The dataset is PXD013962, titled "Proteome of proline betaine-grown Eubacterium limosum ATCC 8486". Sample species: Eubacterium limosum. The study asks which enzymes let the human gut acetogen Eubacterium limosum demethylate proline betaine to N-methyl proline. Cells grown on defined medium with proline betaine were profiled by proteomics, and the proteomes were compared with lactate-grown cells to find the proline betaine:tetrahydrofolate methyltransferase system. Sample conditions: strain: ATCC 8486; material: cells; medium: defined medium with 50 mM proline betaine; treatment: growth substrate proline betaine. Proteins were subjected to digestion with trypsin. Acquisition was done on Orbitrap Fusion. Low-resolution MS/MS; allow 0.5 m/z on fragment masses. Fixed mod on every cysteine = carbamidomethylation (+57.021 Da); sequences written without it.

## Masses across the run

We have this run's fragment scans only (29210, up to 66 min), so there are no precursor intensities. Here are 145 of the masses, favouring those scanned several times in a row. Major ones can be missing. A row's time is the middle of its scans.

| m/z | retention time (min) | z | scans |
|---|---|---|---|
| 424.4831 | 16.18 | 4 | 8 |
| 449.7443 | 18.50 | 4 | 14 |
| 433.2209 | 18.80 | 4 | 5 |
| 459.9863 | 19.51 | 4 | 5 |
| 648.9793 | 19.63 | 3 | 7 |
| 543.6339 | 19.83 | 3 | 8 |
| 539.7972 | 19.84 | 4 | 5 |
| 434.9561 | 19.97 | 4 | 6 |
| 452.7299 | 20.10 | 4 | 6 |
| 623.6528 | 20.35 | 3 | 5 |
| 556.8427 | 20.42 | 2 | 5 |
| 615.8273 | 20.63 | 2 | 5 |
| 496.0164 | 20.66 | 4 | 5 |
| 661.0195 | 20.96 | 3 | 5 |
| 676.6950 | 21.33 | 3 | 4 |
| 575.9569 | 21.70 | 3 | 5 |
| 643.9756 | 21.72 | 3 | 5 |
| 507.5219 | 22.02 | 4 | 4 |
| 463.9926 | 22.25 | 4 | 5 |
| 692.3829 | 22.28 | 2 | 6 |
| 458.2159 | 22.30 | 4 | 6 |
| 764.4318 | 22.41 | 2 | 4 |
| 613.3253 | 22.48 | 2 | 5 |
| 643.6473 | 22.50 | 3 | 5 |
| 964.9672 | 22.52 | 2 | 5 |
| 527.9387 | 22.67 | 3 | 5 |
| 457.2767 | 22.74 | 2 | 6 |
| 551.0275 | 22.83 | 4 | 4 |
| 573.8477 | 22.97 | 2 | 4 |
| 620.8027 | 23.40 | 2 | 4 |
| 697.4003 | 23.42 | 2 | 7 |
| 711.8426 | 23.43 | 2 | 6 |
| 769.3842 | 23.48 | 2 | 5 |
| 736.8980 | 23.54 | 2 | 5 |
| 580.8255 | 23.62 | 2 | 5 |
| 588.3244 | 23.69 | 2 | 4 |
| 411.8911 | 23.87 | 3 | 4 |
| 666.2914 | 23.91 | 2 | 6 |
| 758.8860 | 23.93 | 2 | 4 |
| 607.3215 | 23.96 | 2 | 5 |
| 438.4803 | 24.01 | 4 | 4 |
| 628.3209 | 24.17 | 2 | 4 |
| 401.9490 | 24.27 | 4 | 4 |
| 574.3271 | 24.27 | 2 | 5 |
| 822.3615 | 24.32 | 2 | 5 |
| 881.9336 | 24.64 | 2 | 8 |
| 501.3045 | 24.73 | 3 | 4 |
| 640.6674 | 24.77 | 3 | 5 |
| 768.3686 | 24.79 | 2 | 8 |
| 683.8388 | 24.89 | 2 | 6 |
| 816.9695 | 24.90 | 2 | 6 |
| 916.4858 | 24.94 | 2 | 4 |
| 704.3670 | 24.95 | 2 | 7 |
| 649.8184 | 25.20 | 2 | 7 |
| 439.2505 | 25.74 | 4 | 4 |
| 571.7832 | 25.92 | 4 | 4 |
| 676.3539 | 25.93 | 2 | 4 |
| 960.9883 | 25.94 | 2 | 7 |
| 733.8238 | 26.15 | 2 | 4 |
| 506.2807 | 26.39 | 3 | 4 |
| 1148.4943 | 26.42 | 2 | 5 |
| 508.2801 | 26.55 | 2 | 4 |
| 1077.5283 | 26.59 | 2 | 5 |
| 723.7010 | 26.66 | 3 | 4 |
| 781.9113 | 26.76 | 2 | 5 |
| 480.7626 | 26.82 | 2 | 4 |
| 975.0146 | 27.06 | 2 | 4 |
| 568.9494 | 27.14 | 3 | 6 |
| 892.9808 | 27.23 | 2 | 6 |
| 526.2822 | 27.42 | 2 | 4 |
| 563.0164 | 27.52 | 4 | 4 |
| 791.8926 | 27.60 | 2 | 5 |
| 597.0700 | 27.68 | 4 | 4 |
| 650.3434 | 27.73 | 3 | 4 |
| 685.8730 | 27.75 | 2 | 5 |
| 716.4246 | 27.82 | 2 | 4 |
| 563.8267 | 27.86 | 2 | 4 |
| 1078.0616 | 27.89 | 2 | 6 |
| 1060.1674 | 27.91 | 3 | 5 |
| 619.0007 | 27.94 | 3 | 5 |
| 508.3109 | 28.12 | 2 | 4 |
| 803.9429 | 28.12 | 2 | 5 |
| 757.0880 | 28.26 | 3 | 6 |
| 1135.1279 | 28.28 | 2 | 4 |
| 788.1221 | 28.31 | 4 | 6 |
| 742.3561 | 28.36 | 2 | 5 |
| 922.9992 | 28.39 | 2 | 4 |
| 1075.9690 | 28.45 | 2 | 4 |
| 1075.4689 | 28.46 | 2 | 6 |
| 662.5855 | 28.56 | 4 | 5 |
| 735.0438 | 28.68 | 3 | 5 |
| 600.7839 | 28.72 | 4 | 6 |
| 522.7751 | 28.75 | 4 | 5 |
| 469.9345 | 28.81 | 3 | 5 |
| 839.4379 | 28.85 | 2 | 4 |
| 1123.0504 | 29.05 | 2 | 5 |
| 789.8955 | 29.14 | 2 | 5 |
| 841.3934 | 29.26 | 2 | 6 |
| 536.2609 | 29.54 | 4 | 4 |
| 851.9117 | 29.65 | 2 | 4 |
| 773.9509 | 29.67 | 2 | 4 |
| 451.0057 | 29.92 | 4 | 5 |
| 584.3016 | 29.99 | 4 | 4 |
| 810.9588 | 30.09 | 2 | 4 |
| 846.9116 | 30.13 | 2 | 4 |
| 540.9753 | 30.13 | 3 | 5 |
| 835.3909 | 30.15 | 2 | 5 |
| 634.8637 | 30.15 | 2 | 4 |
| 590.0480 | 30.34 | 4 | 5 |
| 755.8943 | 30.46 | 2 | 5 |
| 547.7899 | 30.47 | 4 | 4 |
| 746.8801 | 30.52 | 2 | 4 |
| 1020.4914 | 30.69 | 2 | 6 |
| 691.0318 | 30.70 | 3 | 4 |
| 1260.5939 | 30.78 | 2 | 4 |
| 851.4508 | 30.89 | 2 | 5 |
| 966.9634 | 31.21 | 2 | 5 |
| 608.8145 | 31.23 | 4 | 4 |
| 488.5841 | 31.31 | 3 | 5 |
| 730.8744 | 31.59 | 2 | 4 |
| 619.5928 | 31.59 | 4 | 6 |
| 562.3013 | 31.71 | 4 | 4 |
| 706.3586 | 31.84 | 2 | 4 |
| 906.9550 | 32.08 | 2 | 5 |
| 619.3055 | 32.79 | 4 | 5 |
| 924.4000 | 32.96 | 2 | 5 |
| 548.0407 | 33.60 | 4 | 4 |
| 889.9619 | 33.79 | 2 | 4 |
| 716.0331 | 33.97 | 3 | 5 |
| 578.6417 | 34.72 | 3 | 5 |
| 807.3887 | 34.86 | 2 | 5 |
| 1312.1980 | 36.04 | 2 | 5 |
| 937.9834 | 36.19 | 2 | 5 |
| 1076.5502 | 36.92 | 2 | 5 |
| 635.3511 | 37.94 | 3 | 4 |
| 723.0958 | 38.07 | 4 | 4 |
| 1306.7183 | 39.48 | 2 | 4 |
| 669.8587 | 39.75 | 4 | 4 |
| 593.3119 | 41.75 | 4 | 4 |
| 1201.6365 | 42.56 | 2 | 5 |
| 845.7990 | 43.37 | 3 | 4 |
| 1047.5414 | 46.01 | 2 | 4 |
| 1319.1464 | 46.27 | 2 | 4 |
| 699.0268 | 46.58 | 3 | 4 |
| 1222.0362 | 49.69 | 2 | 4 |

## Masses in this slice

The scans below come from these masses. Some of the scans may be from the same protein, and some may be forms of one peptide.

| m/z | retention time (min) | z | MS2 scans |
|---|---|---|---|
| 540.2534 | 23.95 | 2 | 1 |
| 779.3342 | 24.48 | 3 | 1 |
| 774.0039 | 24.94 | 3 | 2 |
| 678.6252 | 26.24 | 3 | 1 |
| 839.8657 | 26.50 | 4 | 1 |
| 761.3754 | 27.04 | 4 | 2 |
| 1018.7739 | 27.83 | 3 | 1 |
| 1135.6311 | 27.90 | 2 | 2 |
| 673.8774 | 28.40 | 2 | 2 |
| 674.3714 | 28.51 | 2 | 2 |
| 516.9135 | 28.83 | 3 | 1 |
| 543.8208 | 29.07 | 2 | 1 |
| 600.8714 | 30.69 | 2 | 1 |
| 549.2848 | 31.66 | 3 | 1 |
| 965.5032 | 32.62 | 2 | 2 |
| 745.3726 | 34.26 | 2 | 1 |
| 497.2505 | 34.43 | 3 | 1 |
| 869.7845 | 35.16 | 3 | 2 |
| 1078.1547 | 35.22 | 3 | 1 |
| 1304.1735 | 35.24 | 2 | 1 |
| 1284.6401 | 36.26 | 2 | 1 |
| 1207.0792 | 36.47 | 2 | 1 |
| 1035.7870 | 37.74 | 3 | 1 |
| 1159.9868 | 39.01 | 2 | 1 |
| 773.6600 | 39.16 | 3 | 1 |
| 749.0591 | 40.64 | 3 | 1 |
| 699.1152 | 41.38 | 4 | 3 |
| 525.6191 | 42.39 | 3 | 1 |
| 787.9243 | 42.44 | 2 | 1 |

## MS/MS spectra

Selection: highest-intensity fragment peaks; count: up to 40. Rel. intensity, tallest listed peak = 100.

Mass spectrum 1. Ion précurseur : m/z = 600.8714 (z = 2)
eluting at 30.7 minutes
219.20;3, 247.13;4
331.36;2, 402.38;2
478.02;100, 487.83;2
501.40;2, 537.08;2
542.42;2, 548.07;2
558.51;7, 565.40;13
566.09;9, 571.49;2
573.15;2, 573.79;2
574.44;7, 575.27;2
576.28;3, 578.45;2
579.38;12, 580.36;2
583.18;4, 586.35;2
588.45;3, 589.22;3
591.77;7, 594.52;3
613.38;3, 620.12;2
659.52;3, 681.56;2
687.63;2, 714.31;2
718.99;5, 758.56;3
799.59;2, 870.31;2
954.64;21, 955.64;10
Identified fragments:
a2	219.20
b2	247.13
y3	331.36
y4	402.38
y10++	478.02
y5	501.40
b5	542.42
y6-NH3	571.49
y6	588.45
b6	613.38
y7	659.52
y8	758.56
b8	799.59
y10	954.64
y10 isotope	955.64
Leading candidate: VFPVVASVALAK
Confidence: secure, 99%

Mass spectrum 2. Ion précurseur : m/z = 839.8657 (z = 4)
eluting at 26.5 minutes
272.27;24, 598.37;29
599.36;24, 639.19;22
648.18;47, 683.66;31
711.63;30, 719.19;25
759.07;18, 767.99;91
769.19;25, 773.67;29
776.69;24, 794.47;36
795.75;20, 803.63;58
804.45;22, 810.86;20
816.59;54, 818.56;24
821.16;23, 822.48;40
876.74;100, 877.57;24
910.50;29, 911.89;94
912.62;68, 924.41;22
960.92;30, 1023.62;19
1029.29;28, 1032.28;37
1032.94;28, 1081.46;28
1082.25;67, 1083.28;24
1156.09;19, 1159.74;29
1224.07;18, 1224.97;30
Identified fragments:
y2	272.27
y10++	598.37
b13++	711.63
y13++	719.19
b14++	767.99
b22+++	773.67
y14++	776.69
b15-H2O++	794.47
b15++	803.63
b23+++	816.59
y16++	876.74
y8	910.50
y17++	911.89
b18++	960.92
b29+++	1029.29
b20++	1032.28
y19++	1032.94
b21++	1081.46
b22++	1159.74
b23++	1224.07
Leading candidate: M[Oxidation]RGEGDAGEEDEEIAAEDAAVREPVDPDDPR
Confidence: probable, 90%

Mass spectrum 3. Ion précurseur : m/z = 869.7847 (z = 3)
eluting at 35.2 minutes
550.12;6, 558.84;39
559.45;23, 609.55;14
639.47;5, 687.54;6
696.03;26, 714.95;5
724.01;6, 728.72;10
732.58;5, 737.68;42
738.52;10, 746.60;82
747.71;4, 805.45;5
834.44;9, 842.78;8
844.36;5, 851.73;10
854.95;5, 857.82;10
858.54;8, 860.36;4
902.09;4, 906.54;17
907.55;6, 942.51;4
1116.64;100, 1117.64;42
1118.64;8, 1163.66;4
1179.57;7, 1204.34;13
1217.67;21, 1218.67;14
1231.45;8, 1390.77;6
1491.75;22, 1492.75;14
Identified fragments:
y10++	558.84
y11++	609.55
b11++	639.47
b12++	696.03
b13-H2O++	737.68
b13++	746.60
y7	805.45
b15++	851.73
y8	906.54
y8 isotope	907.55
y10	1116.64
y10 isotope	1117.64
b10	1163.66
y21++	1204.34
y11	1217.67
y11 isotope	1218.67
b22++	1231.45
b12	1390.77
b13	1491.75
b13 isotope	1492.75
Leading candidate: TVSDFKQELDNLTPITTDTDILK
Confidence: probable, 90%

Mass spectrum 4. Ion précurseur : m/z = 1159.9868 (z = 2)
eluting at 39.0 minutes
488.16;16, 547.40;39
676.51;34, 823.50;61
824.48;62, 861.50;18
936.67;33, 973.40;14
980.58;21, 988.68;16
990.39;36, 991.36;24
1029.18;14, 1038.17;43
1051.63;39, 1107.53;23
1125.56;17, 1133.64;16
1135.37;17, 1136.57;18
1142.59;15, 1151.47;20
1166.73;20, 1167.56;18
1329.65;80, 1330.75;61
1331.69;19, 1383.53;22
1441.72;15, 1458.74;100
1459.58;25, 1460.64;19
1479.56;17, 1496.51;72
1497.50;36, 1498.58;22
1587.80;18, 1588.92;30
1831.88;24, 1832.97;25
Identified fragments:
b4	488.16
y5	547.40
y6	676.51
y7	823.50
b7	861.50
y8	936.67
b8-NH3	973.40
y16++	980.58
b8	990.39
b8 isotope	991.36
y17-H2O++	1029.18
y17++	1038.17
y9	1051.63
b9-H2O	1135.37
y10	1166.73
y10 isotope	1167.56
y11	1329.65
y11 isotope	1330.75
b11	1383.53
y12-NH3	1441.72
y12	1458.74
y12 isotope	1459.58
b12-NH3	1479.56
b12	1496.51
b12 isotope	1497.50
y13	1587.80
y15	1831.88
y15 isotope	1832.97
Leading candidate: DEDQDEEEYDDIFESLVTK
Confidence: secure, 99%

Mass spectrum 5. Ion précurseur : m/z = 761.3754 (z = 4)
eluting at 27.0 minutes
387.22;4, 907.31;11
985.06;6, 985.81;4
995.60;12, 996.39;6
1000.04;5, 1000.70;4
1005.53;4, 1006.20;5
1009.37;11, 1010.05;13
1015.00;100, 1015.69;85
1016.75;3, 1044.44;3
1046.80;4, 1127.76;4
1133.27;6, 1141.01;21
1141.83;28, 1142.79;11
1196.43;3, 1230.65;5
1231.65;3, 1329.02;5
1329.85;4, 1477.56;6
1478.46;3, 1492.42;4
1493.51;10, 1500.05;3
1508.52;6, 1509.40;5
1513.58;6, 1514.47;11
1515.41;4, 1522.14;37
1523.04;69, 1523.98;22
Identified fragments: no ion series assigned
Leading candidate: no peptide assigned

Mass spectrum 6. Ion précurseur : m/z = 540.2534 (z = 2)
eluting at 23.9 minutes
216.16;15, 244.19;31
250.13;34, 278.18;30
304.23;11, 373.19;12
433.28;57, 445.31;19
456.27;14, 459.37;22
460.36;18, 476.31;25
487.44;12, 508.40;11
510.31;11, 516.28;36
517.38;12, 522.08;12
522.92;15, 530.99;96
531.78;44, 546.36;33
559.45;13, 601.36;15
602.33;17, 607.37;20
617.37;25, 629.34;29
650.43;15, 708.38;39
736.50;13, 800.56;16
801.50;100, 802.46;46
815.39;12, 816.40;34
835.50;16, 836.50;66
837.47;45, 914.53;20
Identified fragments:
y2	304.23
y3	433.28
b4-H2O	445.31
b5-H2O	516.28
b5-H2O isotope	517.38
p-H2O++	530.99
y4	546.36
y5	617.37
b6-H2O	629.34
y7	835.50
Leading candidate: EDFAAIEER
Confidence: secure, 99%

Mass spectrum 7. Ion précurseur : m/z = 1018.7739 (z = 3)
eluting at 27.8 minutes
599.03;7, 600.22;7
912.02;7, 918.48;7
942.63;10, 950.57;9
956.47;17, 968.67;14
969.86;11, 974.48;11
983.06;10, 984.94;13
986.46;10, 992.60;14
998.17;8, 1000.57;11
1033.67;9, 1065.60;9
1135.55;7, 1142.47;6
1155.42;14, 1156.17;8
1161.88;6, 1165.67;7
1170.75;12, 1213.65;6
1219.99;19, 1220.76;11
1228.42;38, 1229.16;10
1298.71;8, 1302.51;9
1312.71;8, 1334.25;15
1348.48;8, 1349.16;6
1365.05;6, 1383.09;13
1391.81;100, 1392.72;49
Identified fragments:
y17++	912.02
y27+++	956.47
y18++	968.67
y21++	1155.42
b23++	1170.75
b24++	1228.42
b13	1302.51
y24++	1312.71
b26++	1334.25
b27++	1391.81
Leading candidate: GEGDAGEEDEEIAAEDAAVREPVDPDDPR as its M+1 isotope
Confidence: probable, 90%

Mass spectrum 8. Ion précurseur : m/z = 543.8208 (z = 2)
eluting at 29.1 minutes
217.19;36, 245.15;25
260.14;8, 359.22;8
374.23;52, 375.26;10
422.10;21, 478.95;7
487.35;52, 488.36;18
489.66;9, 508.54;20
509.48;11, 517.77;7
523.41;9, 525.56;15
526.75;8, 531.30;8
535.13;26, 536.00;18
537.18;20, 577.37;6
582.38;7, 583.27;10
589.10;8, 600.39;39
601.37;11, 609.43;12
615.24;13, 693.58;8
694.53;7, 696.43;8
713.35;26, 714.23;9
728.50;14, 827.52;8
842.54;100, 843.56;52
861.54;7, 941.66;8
Identified fragments:
a2	217.19
b2	245.15
y2	260.14
b3	359.22
y3	374.23
y3 isotope	375.26
y4	487.35
y4 isotope	488.36
p-H2O++	535.13
b5-NH3	583.27
y5	600.39
y5 isotope	601.37
b6-NH3	696.43
b6	713.35
b6 isotope	714.23
y6	728.50
b7	827.52
y7	842.54
y7 isotope	843.56
Leading candidate: MINQLLNIK
Confidence: secure, 99%

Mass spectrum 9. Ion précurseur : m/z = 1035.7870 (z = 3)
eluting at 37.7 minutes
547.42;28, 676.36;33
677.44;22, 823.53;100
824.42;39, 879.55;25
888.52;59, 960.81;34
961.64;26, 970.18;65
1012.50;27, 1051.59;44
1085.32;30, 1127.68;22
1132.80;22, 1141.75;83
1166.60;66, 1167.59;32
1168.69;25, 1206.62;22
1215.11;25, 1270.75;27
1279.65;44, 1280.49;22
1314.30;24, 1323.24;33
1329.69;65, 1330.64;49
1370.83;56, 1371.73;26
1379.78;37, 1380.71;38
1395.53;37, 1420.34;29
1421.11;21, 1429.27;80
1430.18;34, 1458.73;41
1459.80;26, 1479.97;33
Identified fragments:
y5	547.42
y6	676.36
y7	823.53
y7 isotope	824.42
b14-H2O++	879.55
b14++	888.52
b15++	970.18
b8-H2O	1012.50
y9	1051.59
b17++	1085.32
b18-H2O++ or b18-NH3++	1132.80
b18++	1141.75
y10	1166.60
y10 isotope	1167.59
b19++	1215.11
b20-H2O++	1270.75
b20++	1279.65
b21-H2O++	1314.30
b21++	1323.24
y11	1329.69
y11 isotope	1330.64
b22++	1379.78
y23++	1395.53
b23-H2O++	1420.34
b23++	1429.27
y12	1458.73
y12 isotope	1459.80
b24++	1479.97
Leading candidate: EWLSNRDEDQDEEEYDDIFESLVTK as its M+1 isotope
Confidence: probable, 95%

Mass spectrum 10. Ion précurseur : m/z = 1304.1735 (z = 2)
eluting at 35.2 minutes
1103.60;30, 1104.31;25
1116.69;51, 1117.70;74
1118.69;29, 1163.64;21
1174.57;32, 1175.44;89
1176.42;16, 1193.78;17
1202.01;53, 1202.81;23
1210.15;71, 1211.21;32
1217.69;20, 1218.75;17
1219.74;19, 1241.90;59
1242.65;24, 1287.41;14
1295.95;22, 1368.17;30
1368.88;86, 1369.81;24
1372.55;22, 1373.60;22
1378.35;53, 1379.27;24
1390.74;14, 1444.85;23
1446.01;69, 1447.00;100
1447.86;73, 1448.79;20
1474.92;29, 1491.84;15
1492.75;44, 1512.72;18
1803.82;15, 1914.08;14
The same neutral mass as scan 3, at another charge and at about the same time. Recurring here: scan 3's b10, b12, b13, y10 and y11.
Identified fragments:
y10	1116.69
b10	1163.64
b21++	1174.57
y11	1217.69
y11 isotope	1218.75
b12-H2O	1372.55
b12-H2O isotope	1373.60
b12	1390.74
y13	1444.85
b13	1491.84
Leading candidate: TVSDFKQELDNLTPITTDTDILK
Confidence: uncertain, 60%

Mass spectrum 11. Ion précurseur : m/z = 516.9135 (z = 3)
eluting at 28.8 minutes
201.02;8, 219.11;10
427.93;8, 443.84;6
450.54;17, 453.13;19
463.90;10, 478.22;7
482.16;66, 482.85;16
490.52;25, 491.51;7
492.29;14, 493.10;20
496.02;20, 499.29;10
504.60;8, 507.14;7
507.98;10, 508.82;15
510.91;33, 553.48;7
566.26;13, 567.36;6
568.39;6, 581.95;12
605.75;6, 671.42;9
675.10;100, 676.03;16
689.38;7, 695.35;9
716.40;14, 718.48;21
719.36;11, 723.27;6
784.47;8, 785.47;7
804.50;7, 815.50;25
Identified fragments:
b2	201.02
b7++	427.93
y10+++	450.54
y3	453.13
b8++	492.29
p-H2O+++	510.91
y8++	553.48
y4	566.26
y4 isotope	567.36
y9++	581.95
y10++	675.10
y5	695.35
y11++	718.48
b6-H2O	723.27
Leading candidate: LSWGHCLEIYDR
Confidence: secure, 99%

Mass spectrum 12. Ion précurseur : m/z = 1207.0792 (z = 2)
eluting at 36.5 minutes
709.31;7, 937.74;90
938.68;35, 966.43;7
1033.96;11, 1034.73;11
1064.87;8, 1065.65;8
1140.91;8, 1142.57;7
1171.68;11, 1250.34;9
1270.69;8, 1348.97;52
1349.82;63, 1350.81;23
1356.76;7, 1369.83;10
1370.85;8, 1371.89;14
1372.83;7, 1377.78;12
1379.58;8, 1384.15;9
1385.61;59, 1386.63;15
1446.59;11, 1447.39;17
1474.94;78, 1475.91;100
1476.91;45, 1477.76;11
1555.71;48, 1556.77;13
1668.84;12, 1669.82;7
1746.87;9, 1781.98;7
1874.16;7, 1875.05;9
Identified fragments:
y10	1142.57
y11	1270.69
b14-NH3	1369.83
b14-NH3 isotope	1370.85
y12	1385.61
y14	1555.71
y14 isotope	1556.77
y15	1668.84
y15 isotope	1669.82
y16	1781.98
Leading candidate: SLSADGTLIGIDQDDFALDYAGR
Confidence: probable, 90%

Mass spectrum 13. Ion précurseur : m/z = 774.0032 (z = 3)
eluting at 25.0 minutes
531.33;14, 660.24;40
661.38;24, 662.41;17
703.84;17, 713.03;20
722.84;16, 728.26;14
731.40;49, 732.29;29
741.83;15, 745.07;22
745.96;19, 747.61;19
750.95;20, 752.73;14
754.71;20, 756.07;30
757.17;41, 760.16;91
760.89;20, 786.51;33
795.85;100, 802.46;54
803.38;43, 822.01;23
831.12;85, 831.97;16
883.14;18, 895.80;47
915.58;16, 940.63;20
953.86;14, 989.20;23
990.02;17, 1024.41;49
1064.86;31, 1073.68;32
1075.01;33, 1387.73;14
Identified fragments:
y5 or b5	531.33
y6	660.24
y7	731.40
y7 isotope	732.29
b14-H2O++	750.95
b14++	760.16
b15-H2O++	786.51
y8	802.46
b16-H2O++	822.01
b16++	831.12
y17++ or b17++	895.80
y9	915.58
b20++	1024.41
b21++	1073.68
Leading candidate: MRGEGDAGEEDEEIAAEDAAVR
Confidence: probable, 90%

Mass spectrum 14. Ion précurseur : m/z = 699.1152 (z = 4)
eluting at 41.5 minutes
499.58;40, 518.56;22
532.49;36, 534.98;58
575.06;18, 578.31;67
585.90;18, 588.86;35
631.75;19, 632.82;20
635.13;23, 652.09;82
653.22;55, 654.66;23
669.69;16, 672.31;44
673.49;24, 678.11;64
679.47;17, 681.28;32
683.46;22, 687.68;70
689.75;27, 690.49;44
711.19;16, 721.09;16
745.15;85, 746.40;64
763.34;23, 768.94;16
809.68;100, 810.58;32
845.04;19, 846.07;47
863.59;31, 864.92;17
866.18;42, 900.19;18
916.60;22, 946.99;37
Identified fragments:
b9++	532.49
b10++	588.86
y13++	652.09
y14++	687.68
b12++	711.19
y15++	745.15
b13++	746.40
y16++	809.68
b15++	863.59
y17++	866.18
Leading candidate: LEVNHELDILEDAFSAGIEALKPGGR
Confidence: probable, 90%

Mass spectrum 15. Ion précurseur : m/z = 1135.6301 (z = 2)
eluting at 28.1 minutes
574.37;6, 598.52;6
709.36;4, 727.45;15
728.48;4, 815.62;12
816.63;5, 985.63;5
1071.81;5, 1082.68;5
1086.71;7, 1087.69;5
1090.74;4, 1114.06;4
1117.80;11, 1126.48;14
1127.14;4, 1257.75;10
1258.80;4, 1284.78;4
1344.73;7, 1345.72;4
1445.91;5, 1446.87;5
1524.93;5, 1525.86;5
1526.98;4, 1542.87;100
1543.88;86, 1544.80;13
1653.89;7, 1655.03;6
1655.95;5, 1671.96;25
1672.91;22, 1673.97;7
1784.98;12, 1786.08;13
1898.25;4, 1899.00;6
Identified fragments: no ion series assigned
Leading candidate: unknown

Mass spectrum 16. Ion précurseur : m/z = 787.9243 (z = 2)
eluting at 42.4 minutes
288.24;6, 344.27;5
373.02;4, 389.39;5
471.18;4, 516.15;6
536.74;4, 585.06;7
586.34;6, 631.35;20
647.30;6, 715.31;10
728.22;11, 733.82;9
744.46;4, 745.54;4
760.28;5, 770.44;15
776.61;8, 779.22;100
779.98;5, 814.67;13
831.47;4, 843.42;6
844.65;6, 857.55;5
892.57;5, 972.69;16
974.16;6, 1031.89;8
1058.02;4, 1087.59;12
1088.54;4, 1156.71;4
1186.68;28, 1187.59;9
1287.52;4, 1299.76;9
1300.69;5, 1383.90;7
Identified fragments:
y2	288.24
b3	389.39
b4-NH3	471.18
b5-NH3	586.34
y5	631.35
b6-NH3	715.31
y6	744.46
p-H2O++	779.22
b7	831.47
y7	843.42
y8	972.69
y9	1087.59
y9 isotope	1088.54
b10-H2O	1156.71
y10	1186.68
y10 isotope	1187.59
y11	1299.76
y11 isotope	1300.69
Leading candidate: QFIVDEVLDDLIR
Confidence: secure, 99%

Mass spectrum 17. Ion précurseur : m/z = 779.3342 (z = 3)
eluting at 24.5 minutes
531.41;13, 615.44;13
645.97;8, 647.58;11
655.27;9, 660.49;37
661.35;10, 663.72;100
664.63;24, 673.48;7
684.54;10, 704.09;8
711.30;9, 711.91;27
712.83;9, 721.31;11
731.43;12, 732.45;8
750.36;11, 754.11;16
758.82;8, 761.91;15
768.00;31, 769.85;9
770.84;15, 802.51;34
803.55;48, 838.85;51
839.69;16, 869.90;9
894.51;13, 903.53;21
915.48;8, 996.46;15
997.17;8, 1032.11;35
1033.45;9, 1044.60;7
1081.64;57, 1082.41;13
Against scan 13, the neutral mass is about 15.99 Da heavier. Recurring here: scan 13's y6, y7, y8 and y9. Shifted by that mass, divided by the ion's charge: scan 13's b14++ to 768.00, b16++ to 838.85, b20++ to 1032.11, b21++ to 1081.64.
Identified fragments:
y5	531.41
y6	660.49
y6 isotope	661.35
b13++	711.30
y7	731.43
b14-H2O++	758.82
b14++	768.00
y8	802.51
b15++	803.55
b16++	838.85
b17-H2O++	894.51
b17++	903.53
y9	915.48
b19++	996.46
b20++	1032.11
y10	1044.60
b21++	1081.64
Leading candidate: M[Oxidation]RGEGDAGEEDEEIAAEDAAVR
Confidence: probable, 90%

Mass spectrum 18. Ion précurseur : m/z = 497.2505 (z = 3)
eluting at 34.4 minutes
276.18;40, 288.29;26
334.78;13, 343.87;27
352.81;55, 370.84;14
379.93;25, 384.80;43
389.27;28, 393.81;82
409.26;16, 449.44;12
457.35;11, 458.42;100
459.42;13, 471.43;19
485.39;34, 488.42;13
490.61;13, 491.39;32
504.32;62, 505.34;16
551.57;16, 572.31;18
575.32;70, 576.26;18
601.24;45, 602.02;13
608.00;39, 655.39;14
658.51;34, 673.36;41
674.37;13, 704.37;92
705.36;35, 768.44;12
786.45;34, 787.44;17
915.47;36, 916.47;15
Identified fragments:
y2	276.18
y5++	288.29
y6-H2O++	343.87
y6++	352.81
b7-H2O++	384.80
y3	389.27
b7++	393.81
y7++	409.26
b8-H2O++	449.44
b4	457.35
b8++	458.42
p-H2O+++	491.39
y4	504.32
y4 isotope	505.34
b10++	551.57
b5	572.31
y5	575.32
y5 isotope	576.26
b11++	608.00
b12++	658.51
b6	673.36
b6 isotope	674.37
y6	704.37
y6 isotope	705.36
b7-H2O	768.44
b7	786.45
b7 isotope	787.44
b8	915.47
b8 isotope	916.47
Leading candidate: IDDLDTIEADLTR
Confidence: secure, 99%

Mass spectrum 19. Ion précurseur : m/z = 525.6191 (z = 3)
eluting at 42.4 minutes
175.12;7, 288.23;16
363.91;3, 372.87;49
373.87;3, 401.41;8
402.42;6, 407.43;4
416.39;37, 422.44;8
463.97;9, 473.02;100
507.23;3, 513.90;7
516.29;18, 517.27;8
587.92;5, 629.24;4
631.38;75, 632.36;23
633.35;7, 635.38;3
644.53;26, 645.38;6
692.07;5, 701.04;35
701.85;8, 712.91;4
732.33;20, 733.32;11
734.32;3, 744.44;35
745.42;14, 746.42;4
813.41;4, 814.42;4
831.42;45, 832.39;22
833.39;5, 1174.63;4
The same neutral mass as scan 16, at another charge and at about the same time. Shared peaks include scan 16's b7, y2, y5 and y6.
Identified fragments:
y1	175.12
y2	288.23
y6-H2O++	363.91
y6++	372.87
y3	401.41
b7-H2O++	407.43
b7++	416.39
y7++	422.44
b8-H2O++	463.97
b8++	473.02
y4	516.29
y4 isotope	517.27
b10++	587.92
y5	631.38
y5 isotope	632.36
b11-H2O++	635.38
b11++	644.53
b12-H2O++	692.07
b12++	701.04
b6	732.33
b6 isotope	733.32
y6	744.44
y6 isotope	745.42
b7-H2O	813.41
b7	831.42
b7 isotope	832.39
b10	1174.63
Leading candidate: QFIVDEVLDDLIR
Confidence: secure, 99%

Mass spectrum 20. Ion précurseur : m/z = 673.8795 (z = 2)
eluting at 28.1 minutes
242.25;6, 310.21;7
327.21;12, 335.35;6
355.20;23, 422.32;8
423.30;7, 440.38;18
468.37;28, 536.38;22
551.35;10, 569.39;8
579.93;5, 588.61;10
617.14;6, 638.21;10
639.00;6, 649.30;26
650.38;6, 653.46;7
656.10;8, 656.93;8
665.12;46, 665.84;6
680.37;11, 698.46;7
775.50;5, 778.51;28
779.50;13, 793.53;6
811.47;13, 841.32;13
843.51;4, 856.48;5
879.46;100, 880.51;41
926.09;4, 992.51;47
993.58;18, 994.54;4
Identified fragments:
b3	242.25
a4	327.21
y3	335.35
b4	355.20
y4	422.32
a5 or y8++	440.38
b5	468.37
y5	536.38
b6-H2O	551.35
b6	569.39
y11-H2O++	579.93
y6	649.30
y6 isotope	650.38
p-H2O++	665.12
b7-H2O	680.37
b7	698.46
y7	778.51
y7 isotope	779.50
b8-H2O	793.53
b8	811.47
y8	879.46
y8 isotope	880.51
y9	992.51
y9 isotope	993.58
Leading candidate: LGALLTEINSSTK
Confidence: secure, 99%

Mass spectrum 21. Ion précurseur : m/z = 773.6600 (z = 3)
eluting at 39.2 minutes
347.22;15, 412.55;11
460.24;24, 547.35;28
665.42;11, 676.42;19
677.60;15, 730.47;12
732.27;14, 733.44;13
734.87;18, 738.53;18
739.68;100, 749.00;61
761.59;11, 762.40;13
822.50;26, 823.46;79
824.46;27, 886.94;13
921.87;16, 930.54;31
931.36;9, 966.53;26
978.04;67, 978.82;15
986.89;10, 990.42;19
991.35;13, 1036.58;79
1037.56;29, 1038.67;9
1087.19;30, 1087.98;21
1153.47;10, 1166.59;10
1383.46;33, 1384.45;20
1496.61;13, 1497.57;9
Same neutral mass as scan 4, in a different charge state and at about the same time. Recurring here: scan 4's b8, b11, b12, y5, y6, y7 and y10.
Identified fragments:
y3	347.22
y7++	412.55
y4	460.24
y5	547.35
y11++	665.42
y6	676.42
b6	732.27
b12-H2O++	739.68
b12++	749.00
b13++	822.50
y7	823.46
y7 isotope	824.46
b14++	886.94
b15++	930.54
b16-H2O++	978.04
b16++	986.89
b8	990.42
b8 isotope	991.35
b17++	1036.58
b18++	1087.19
b9	1153.47
y10	1166.59
b11	1383.46
b11 isotope	1384.45
b12	1496.61
b12 isotope	1497.57
Leading candidate: DEDQDEEEYDDIFESLVTK
Confidence: secure, 99%

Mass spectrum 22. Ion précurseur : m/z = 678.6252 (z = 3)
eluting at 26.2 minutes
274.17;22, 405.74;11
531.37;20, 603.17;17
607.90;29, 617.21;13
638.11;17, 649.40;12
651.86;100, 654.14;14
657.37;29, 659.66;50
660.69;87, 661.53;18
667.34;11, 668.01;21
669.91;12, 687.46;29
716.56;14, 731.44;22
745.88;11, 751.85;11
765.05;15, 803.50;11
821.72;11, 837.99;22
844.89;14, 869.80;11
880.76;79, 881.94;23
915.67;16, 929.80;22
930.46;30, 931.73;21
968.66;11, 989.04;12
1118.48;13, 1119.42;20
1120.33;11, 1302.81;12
Identified fragments:
y2	274.17
y5	531.37
b13++	651.86
y6	660.69
y6 isotope	661.53
b14++	687.46
y7	731.44
b15++	751.85
y14-H2O++	765.05
y16++	837.99
b17++	844.89
b18++	880.76
y9	915.67
b19++	929.80
b11	1118.48
Leading candidate: GEGDAGEEDEEIAAEDAAVR as its M+1 isotope
Confidence: probable, 90%

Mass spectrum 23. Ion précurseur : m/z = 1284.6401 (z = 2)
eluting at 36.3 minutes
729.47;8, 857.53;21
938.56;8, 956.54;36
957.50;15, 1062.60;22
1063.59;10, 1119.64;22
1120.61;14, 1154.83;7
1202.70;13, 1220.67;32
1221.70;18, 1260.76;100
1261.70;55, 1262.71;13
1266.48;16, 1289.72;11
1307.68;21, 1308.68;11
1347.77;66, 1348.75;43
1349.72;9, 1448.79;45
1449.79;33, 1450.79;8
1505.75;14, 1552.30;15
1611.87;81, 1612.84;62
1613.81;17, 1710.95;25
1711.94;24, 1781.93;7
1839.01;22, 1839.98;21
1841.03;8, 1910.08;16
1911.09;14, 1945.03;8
Identified fragments: no ion series assigned
Leading candidate: no reliable match

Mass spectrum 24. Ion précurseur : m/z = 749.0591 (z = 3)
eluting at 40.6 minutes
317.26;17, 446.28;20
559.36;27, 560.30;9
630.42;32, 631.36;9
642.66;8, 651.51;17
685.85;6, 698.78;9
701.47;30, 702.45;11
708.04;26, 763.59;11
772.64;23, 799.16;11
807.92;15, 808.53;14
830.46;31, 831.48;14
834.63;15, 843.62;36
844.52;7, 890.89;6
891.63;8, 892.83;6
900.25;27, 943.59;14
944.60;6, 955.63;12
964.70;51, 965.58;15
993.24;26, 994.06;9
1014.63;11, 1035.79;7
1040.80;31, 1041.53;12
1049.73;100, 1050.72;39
Identified fragments: no ion series assigned
Leading candidate: unassigned

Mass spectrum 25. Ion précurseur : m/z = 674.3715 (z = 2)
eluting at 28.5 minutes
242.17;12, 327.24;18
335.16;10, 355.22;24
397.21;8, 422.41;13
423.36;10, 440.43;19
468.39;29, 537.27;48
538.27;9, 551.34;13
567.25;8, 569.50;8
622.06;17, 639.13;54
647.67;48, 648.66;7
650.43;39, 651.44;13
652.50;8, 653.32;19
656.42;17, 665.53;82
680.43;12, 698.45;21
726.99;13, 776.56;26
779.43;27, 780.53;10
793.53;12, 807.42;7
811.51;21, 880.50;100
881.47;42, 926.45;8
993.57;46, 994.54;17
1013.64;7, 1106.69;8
Relative to scan 20, this peptide measures about 0.98 Da heavier. Shared peaks include that scan's b3, b4, b5, b6, b7, b8, y3 and y4.
Identified fragments:
b3	242.17
a4	327.24
y3	335.16
b4	355.22
y4	422.41
a5	440.43
b5	468.39
y5	537.27
y5 isotope	538.27
b6-H2O	551.34
b6	569.50
y6	650.43
y6 isotope	651.44
p-H2O++	665.53
b7-H2O	680.43
b7	698.45
y7	779.43
y7 isotope	780.53
b8-H2O	793.53
b8	811.51
y8	880.50
y8 isotope	881.47
b9	926.45
y9	993.57
y9 isotope	994.54
b10	1013.64
y10	1106.69
Leading candidate: LGALLTEIN[Deamidated]SSTK
Confidence: secure, 98%

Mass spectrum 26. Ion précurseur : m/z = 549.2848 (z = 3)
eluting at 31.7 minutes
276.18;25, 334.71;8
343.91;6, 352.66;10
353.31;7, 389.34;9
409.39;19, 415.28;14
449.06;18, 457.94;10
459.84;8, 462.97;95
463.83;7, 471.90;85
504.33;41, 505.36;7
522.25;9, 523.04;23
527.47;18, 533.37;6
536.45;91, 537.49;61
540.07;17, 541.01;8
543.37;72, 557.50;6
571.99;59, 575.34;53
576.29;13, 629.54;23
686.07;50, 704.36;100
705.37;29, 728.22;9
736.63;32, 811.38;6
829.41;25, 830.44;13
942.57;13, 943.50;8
Relative to scan 18, this peptide measures about 156.10 Da heavier. The peaks in common include scan 18's y2, y3, y4, y5, y6, y6++ and y7++. Moved by the same mass, divided by the ion's charge: that scan's b6 to 829.41 (b7 here), b7 to 942.57 (b8 here), b7++ to 471.90 (b8++ here), b8++ to 536.45 (b9++ here), b10++ to 629.54 (b11++ here).
Identified fragments:
y2	276.18
y6++	352.66
y3	389.34
y7++	409.39
b7++	415.28
y8++	459.84
b8-H2O++	462.97
b8++	471.90
y4	504.33
y4 isotope	505.36
b9-H2O++	527.47
b9++	536.45
p-H2O+++	543.37
b10++	571.99
y5	575.34
y5 isotope	576.29
b11++	629.54
b12++	686.07
y6	704.36
y6 isotope	705.37
b13++	736.63
b7-H2O	811.38
b7	829.41
b7 isotope	830.44
b8	942.57
b8 isotope	943.50
Leading candidate: RIDDLDTIEADLTR
Confidence: secure, 99%

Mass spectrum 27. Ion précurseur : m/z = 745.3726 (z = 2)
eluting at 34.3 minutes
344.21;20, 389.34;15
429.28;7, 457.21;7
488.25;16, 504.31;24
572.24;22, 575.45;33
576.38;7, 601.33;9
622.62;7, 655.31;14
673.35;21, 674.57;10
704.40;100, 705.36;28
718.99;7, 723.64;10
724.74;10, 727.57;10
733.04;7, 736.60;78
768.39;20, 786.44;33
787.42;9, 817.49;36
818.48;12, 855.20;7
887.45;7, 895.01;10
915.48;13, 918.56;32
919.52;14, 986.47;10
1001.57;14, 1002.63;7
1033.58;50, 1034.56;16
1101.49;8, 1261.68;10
The same neutral mass as scan 18, in a different charge state and at about the same time. Shared peaks include that scan's b5, b6, b7, b8, y3, y4, y5 and y6.
Identified fragments:
b3	344.21
y3	389.34
a4	429.28
b4	457.21
y4	504.31
b5	572.24
y5	575.45
y5 isotope	576.38
b6-H2O	655.31
b6	673.35
y6	704.40
y6 isotope	705.36
p-H2O++	736.60
b7-H2O	768.39
b7	786.44
b7 isotope	787.42
y7	817.49
y7 isotope	818.48
a8	887.45
b8	915.48
y8	918.56
y8 isotope	919.52
b9	986.47
y9	1033.58
y9 isotope	1034.56
b10	1101.49
y11	1261.68
Leading candidate: IDDLDTIEADLTR
Confidence: secure, 99%

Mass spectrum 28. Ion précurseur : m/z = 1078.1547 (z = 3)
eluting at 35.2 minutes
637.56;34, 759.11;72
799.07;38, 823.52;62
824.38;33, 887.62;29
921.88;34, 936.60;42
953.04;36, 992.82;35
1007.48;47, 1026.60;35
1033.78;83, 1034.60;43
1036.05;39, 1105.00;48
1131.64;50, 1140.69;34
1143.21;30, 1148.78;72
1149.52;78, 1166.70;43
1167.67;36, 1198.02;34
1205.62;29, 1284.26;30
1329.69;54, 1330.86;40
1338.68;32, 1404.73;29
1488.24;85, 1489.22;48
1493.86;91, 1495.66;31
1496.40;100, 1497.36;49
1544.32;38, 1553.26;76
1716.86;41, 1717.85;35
Relative to scan 4, the neutral mass is about 913.48 Da heavier. The peaks in common include that scan's y7, y8, y10 and y11.
Identified fragments:
b10++	637.56
b12++	759.11
y7	823.52
y7 isotope	824.38
y8	936.60
y24+++	992.82
y10	1166.70
y10 isotope	1167.67
b19++	1205.62
y11	1329.69
y11 isotope	1330.86
y22++	1338.68
y24++	1488.24
y14	1716.86
y14 isotope	1717.85
Leading candidate: KEWLSNRDEDQDEEEYDDIFESLVTK
Confidence: probable, 90%

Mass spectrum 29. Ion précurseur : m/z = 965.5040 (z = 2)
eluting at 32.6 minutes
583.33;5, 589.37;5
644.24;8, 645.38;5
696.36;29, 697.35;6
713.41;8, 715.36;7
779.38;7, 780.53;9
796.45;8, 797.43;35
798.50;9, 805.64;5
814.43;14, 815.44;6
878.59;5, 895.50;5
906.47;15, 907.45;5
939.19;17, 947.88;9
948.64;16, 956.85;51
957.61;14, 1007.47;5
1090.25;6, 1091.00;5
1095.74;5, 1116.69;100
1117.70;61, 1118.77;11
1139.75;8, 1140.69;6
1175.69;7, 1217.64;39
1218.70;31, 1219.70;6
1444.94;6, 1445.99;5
Compared with scan 3, this peptide measures about 677.34 Da lighter. The peaks in common include that scan's y7, y8, y10 and y11. Shifted by that mass: scan 3's b12 to 713.41 (b6 here), b13 to 814.43 (b7 here).
Identified fragments:
b5-NH3	583.33
y5	589.37
b6-NH3	696.36
b6-NH3 isotope	697.35
b6	713.41
y14++	780.53
b7-H2O	796.45
b7-NH3	797.43
b7-NH3 isotope	798.50
y7	805.64
b7	814.43
b7 isotope	815.44
y8	906.47
y8 isotope	907.45
p-H2O++	956.85
b9-NH3	1007.47
y10	1116.69
y10 isotope	1117.70
y11	1217.64
y11 isotope	1218.70
y13	1444.94
y13 isotope	1445.99
Leading candidate: QELDNLTPITTDTDILK
Confidence: probable, 90%

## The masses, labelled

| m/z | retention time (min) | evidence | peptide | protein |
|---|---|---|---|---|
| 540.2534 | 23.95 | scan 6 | EDFAAIEER | Uncharacterized protein (A0ABT5UXY8) |
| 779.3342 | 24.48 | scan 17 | M[Oxidation]RGEGDAGEEDEEIAAEDAAVR | Peptidase M50 (A0AAC9QW47) |
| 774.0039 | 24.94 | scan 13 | MRGEGDAGEEDEEIAAEDAAVR | Peptidase M50 (A0AAC9QW47) |
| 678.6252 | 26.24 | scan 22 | GEGDAGEEDEEIAAEDAAVR as its M+1 isotope | Peptidase M50 (A0AAC9QW47) |
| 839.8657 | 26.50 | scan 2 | M[Oxidation]RGEGDAGEEDEEIAAEDAAVREPVDPDDPR | Peptidase M50 (A0AAC9QW47) |
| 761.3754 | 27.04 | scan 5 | unassigned | - |
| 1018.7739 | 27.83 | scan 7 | GEGDAGEEDEEIAAEDAAVREPVDPDDPR as its M+1 isotope | Peptidase M50 (A0AAC9QW47) |
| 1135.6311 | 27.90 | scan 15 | unassigned | - |
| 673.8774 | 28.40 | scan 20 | LGALLTEINSSTK | Uncharacterized protein (A0ABT5UXY8) |
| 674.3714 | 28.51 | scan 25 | LGALLTEIN[Deamidated]SSTK | Uncharacterized protein (A0ABT5UXY8) |
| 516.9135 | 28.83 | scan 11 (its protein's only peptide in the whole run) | LSWGHCLEIYDR | LURP-one-related family protein (A0ABT5URH3) (rests on one peptide) |
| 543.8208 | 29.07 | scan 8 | MINQLLNIK | Probable nitronate monooxygenase (A0AAC9W3L6) |
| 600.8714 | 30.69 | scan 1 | VFPVVASVALAK | Probable nitronate monooxygenase (A0AAC9W3L6) |
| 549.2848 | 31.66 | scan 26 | RIDDLDTIEADLTR | Uncharacterized protein (A0ABT5UXY8) |
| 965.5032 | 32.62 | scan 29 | QELDNLTPITTDTDILK | Uncharacterized protein (A0ABT5UXY8) |
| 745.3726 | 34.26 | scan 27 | IDDLDTIEADLTR | Uncharacterized protein (A0ABT5UXY8) |
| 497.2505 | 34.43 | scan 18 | IDDLDTIEADLTR | Uncharacterized protein (A0ABT5UXY8) |
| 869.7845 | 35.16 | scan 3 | TVSDFKQELDNLTPITTDTDILK | Uncharacterized protein (A0ABT5UXY8) |
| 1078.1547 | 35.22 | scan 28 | KEWLSNRDEDQDEEEYDDIFESLVTK | Uncharacterized protein (A0ABT5UXY8) |
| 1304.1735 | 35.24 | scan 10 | TVSDFKQELDNLTPITTDTDILK (uncertain) | Uncharacterized protein (A0ABT5UXY8), if the peptide is right |
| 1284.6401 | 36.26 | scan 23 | unassigned | - |
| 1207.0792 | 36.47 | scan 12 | SLSADGTLIGIDQDDFALDYAGR | rsmH |
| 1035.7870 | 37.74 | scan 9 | EWLSNRDEDQDEEEYDDIFESLVTK as its M+1 isotope | Uncharacterized protein (A0ABT5UXY8) |
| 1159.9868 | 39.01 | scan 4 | DEDQDEEEYDDIFESLVTK | Uncharacterized protein (A0ABT5UXY8) |
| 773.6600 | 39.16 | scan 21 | DEDQDEEEYDDIFESLVTK | Uncharacterized protein (A0ABT5UXY8) |
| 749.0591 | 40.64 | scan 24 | unassigned | - |
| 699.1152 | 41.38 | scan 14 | LEVNHELDILEDAFSAGIEALKPGGR | rsmH |
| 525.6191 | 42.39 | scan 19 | QFIVDEVLDDLIR | Uncharacterized protein (A0ABT5UXY8) |
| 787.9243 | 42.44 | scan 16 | QFIVDEVLDDLIR | Uncharacterized protein (A0ABT5UXY8) |

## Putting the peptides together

- Scans 1 and 8: 2 peptides of Probable nitronate monooxygenase (B2M23_15215, A0AAC9W3L6). These scans cover residues 1-9 and 110-121 of its 318 residues.
- Scans 2, 7, 13, 17 and 22: 4 peptides of Peptidase M50 (B2M23_15025, A0AAC9QW47). These scans cover residues 73-103 of its 272 residues.
- Scans 3, 4, 6, 9, 16, 18, 19, 20, 21, 25, 26, 27, 28 and 29: 10 peptides of Uncharacterized protein (PTZ04_20785, A0ABT5UXY8). These scans cover residues 132-157, 343-364, 372-394, 410-422 and 430-443 of its 504 residues. Scan 10 may belong here too.
- Scans 12 and 14: 2 peptides of Ribosomal RNA small subunit methyltransferase H (rsmH, A0AAC9QXX8). These scans cover residues 42-64 and 212-237 of its 311 residues.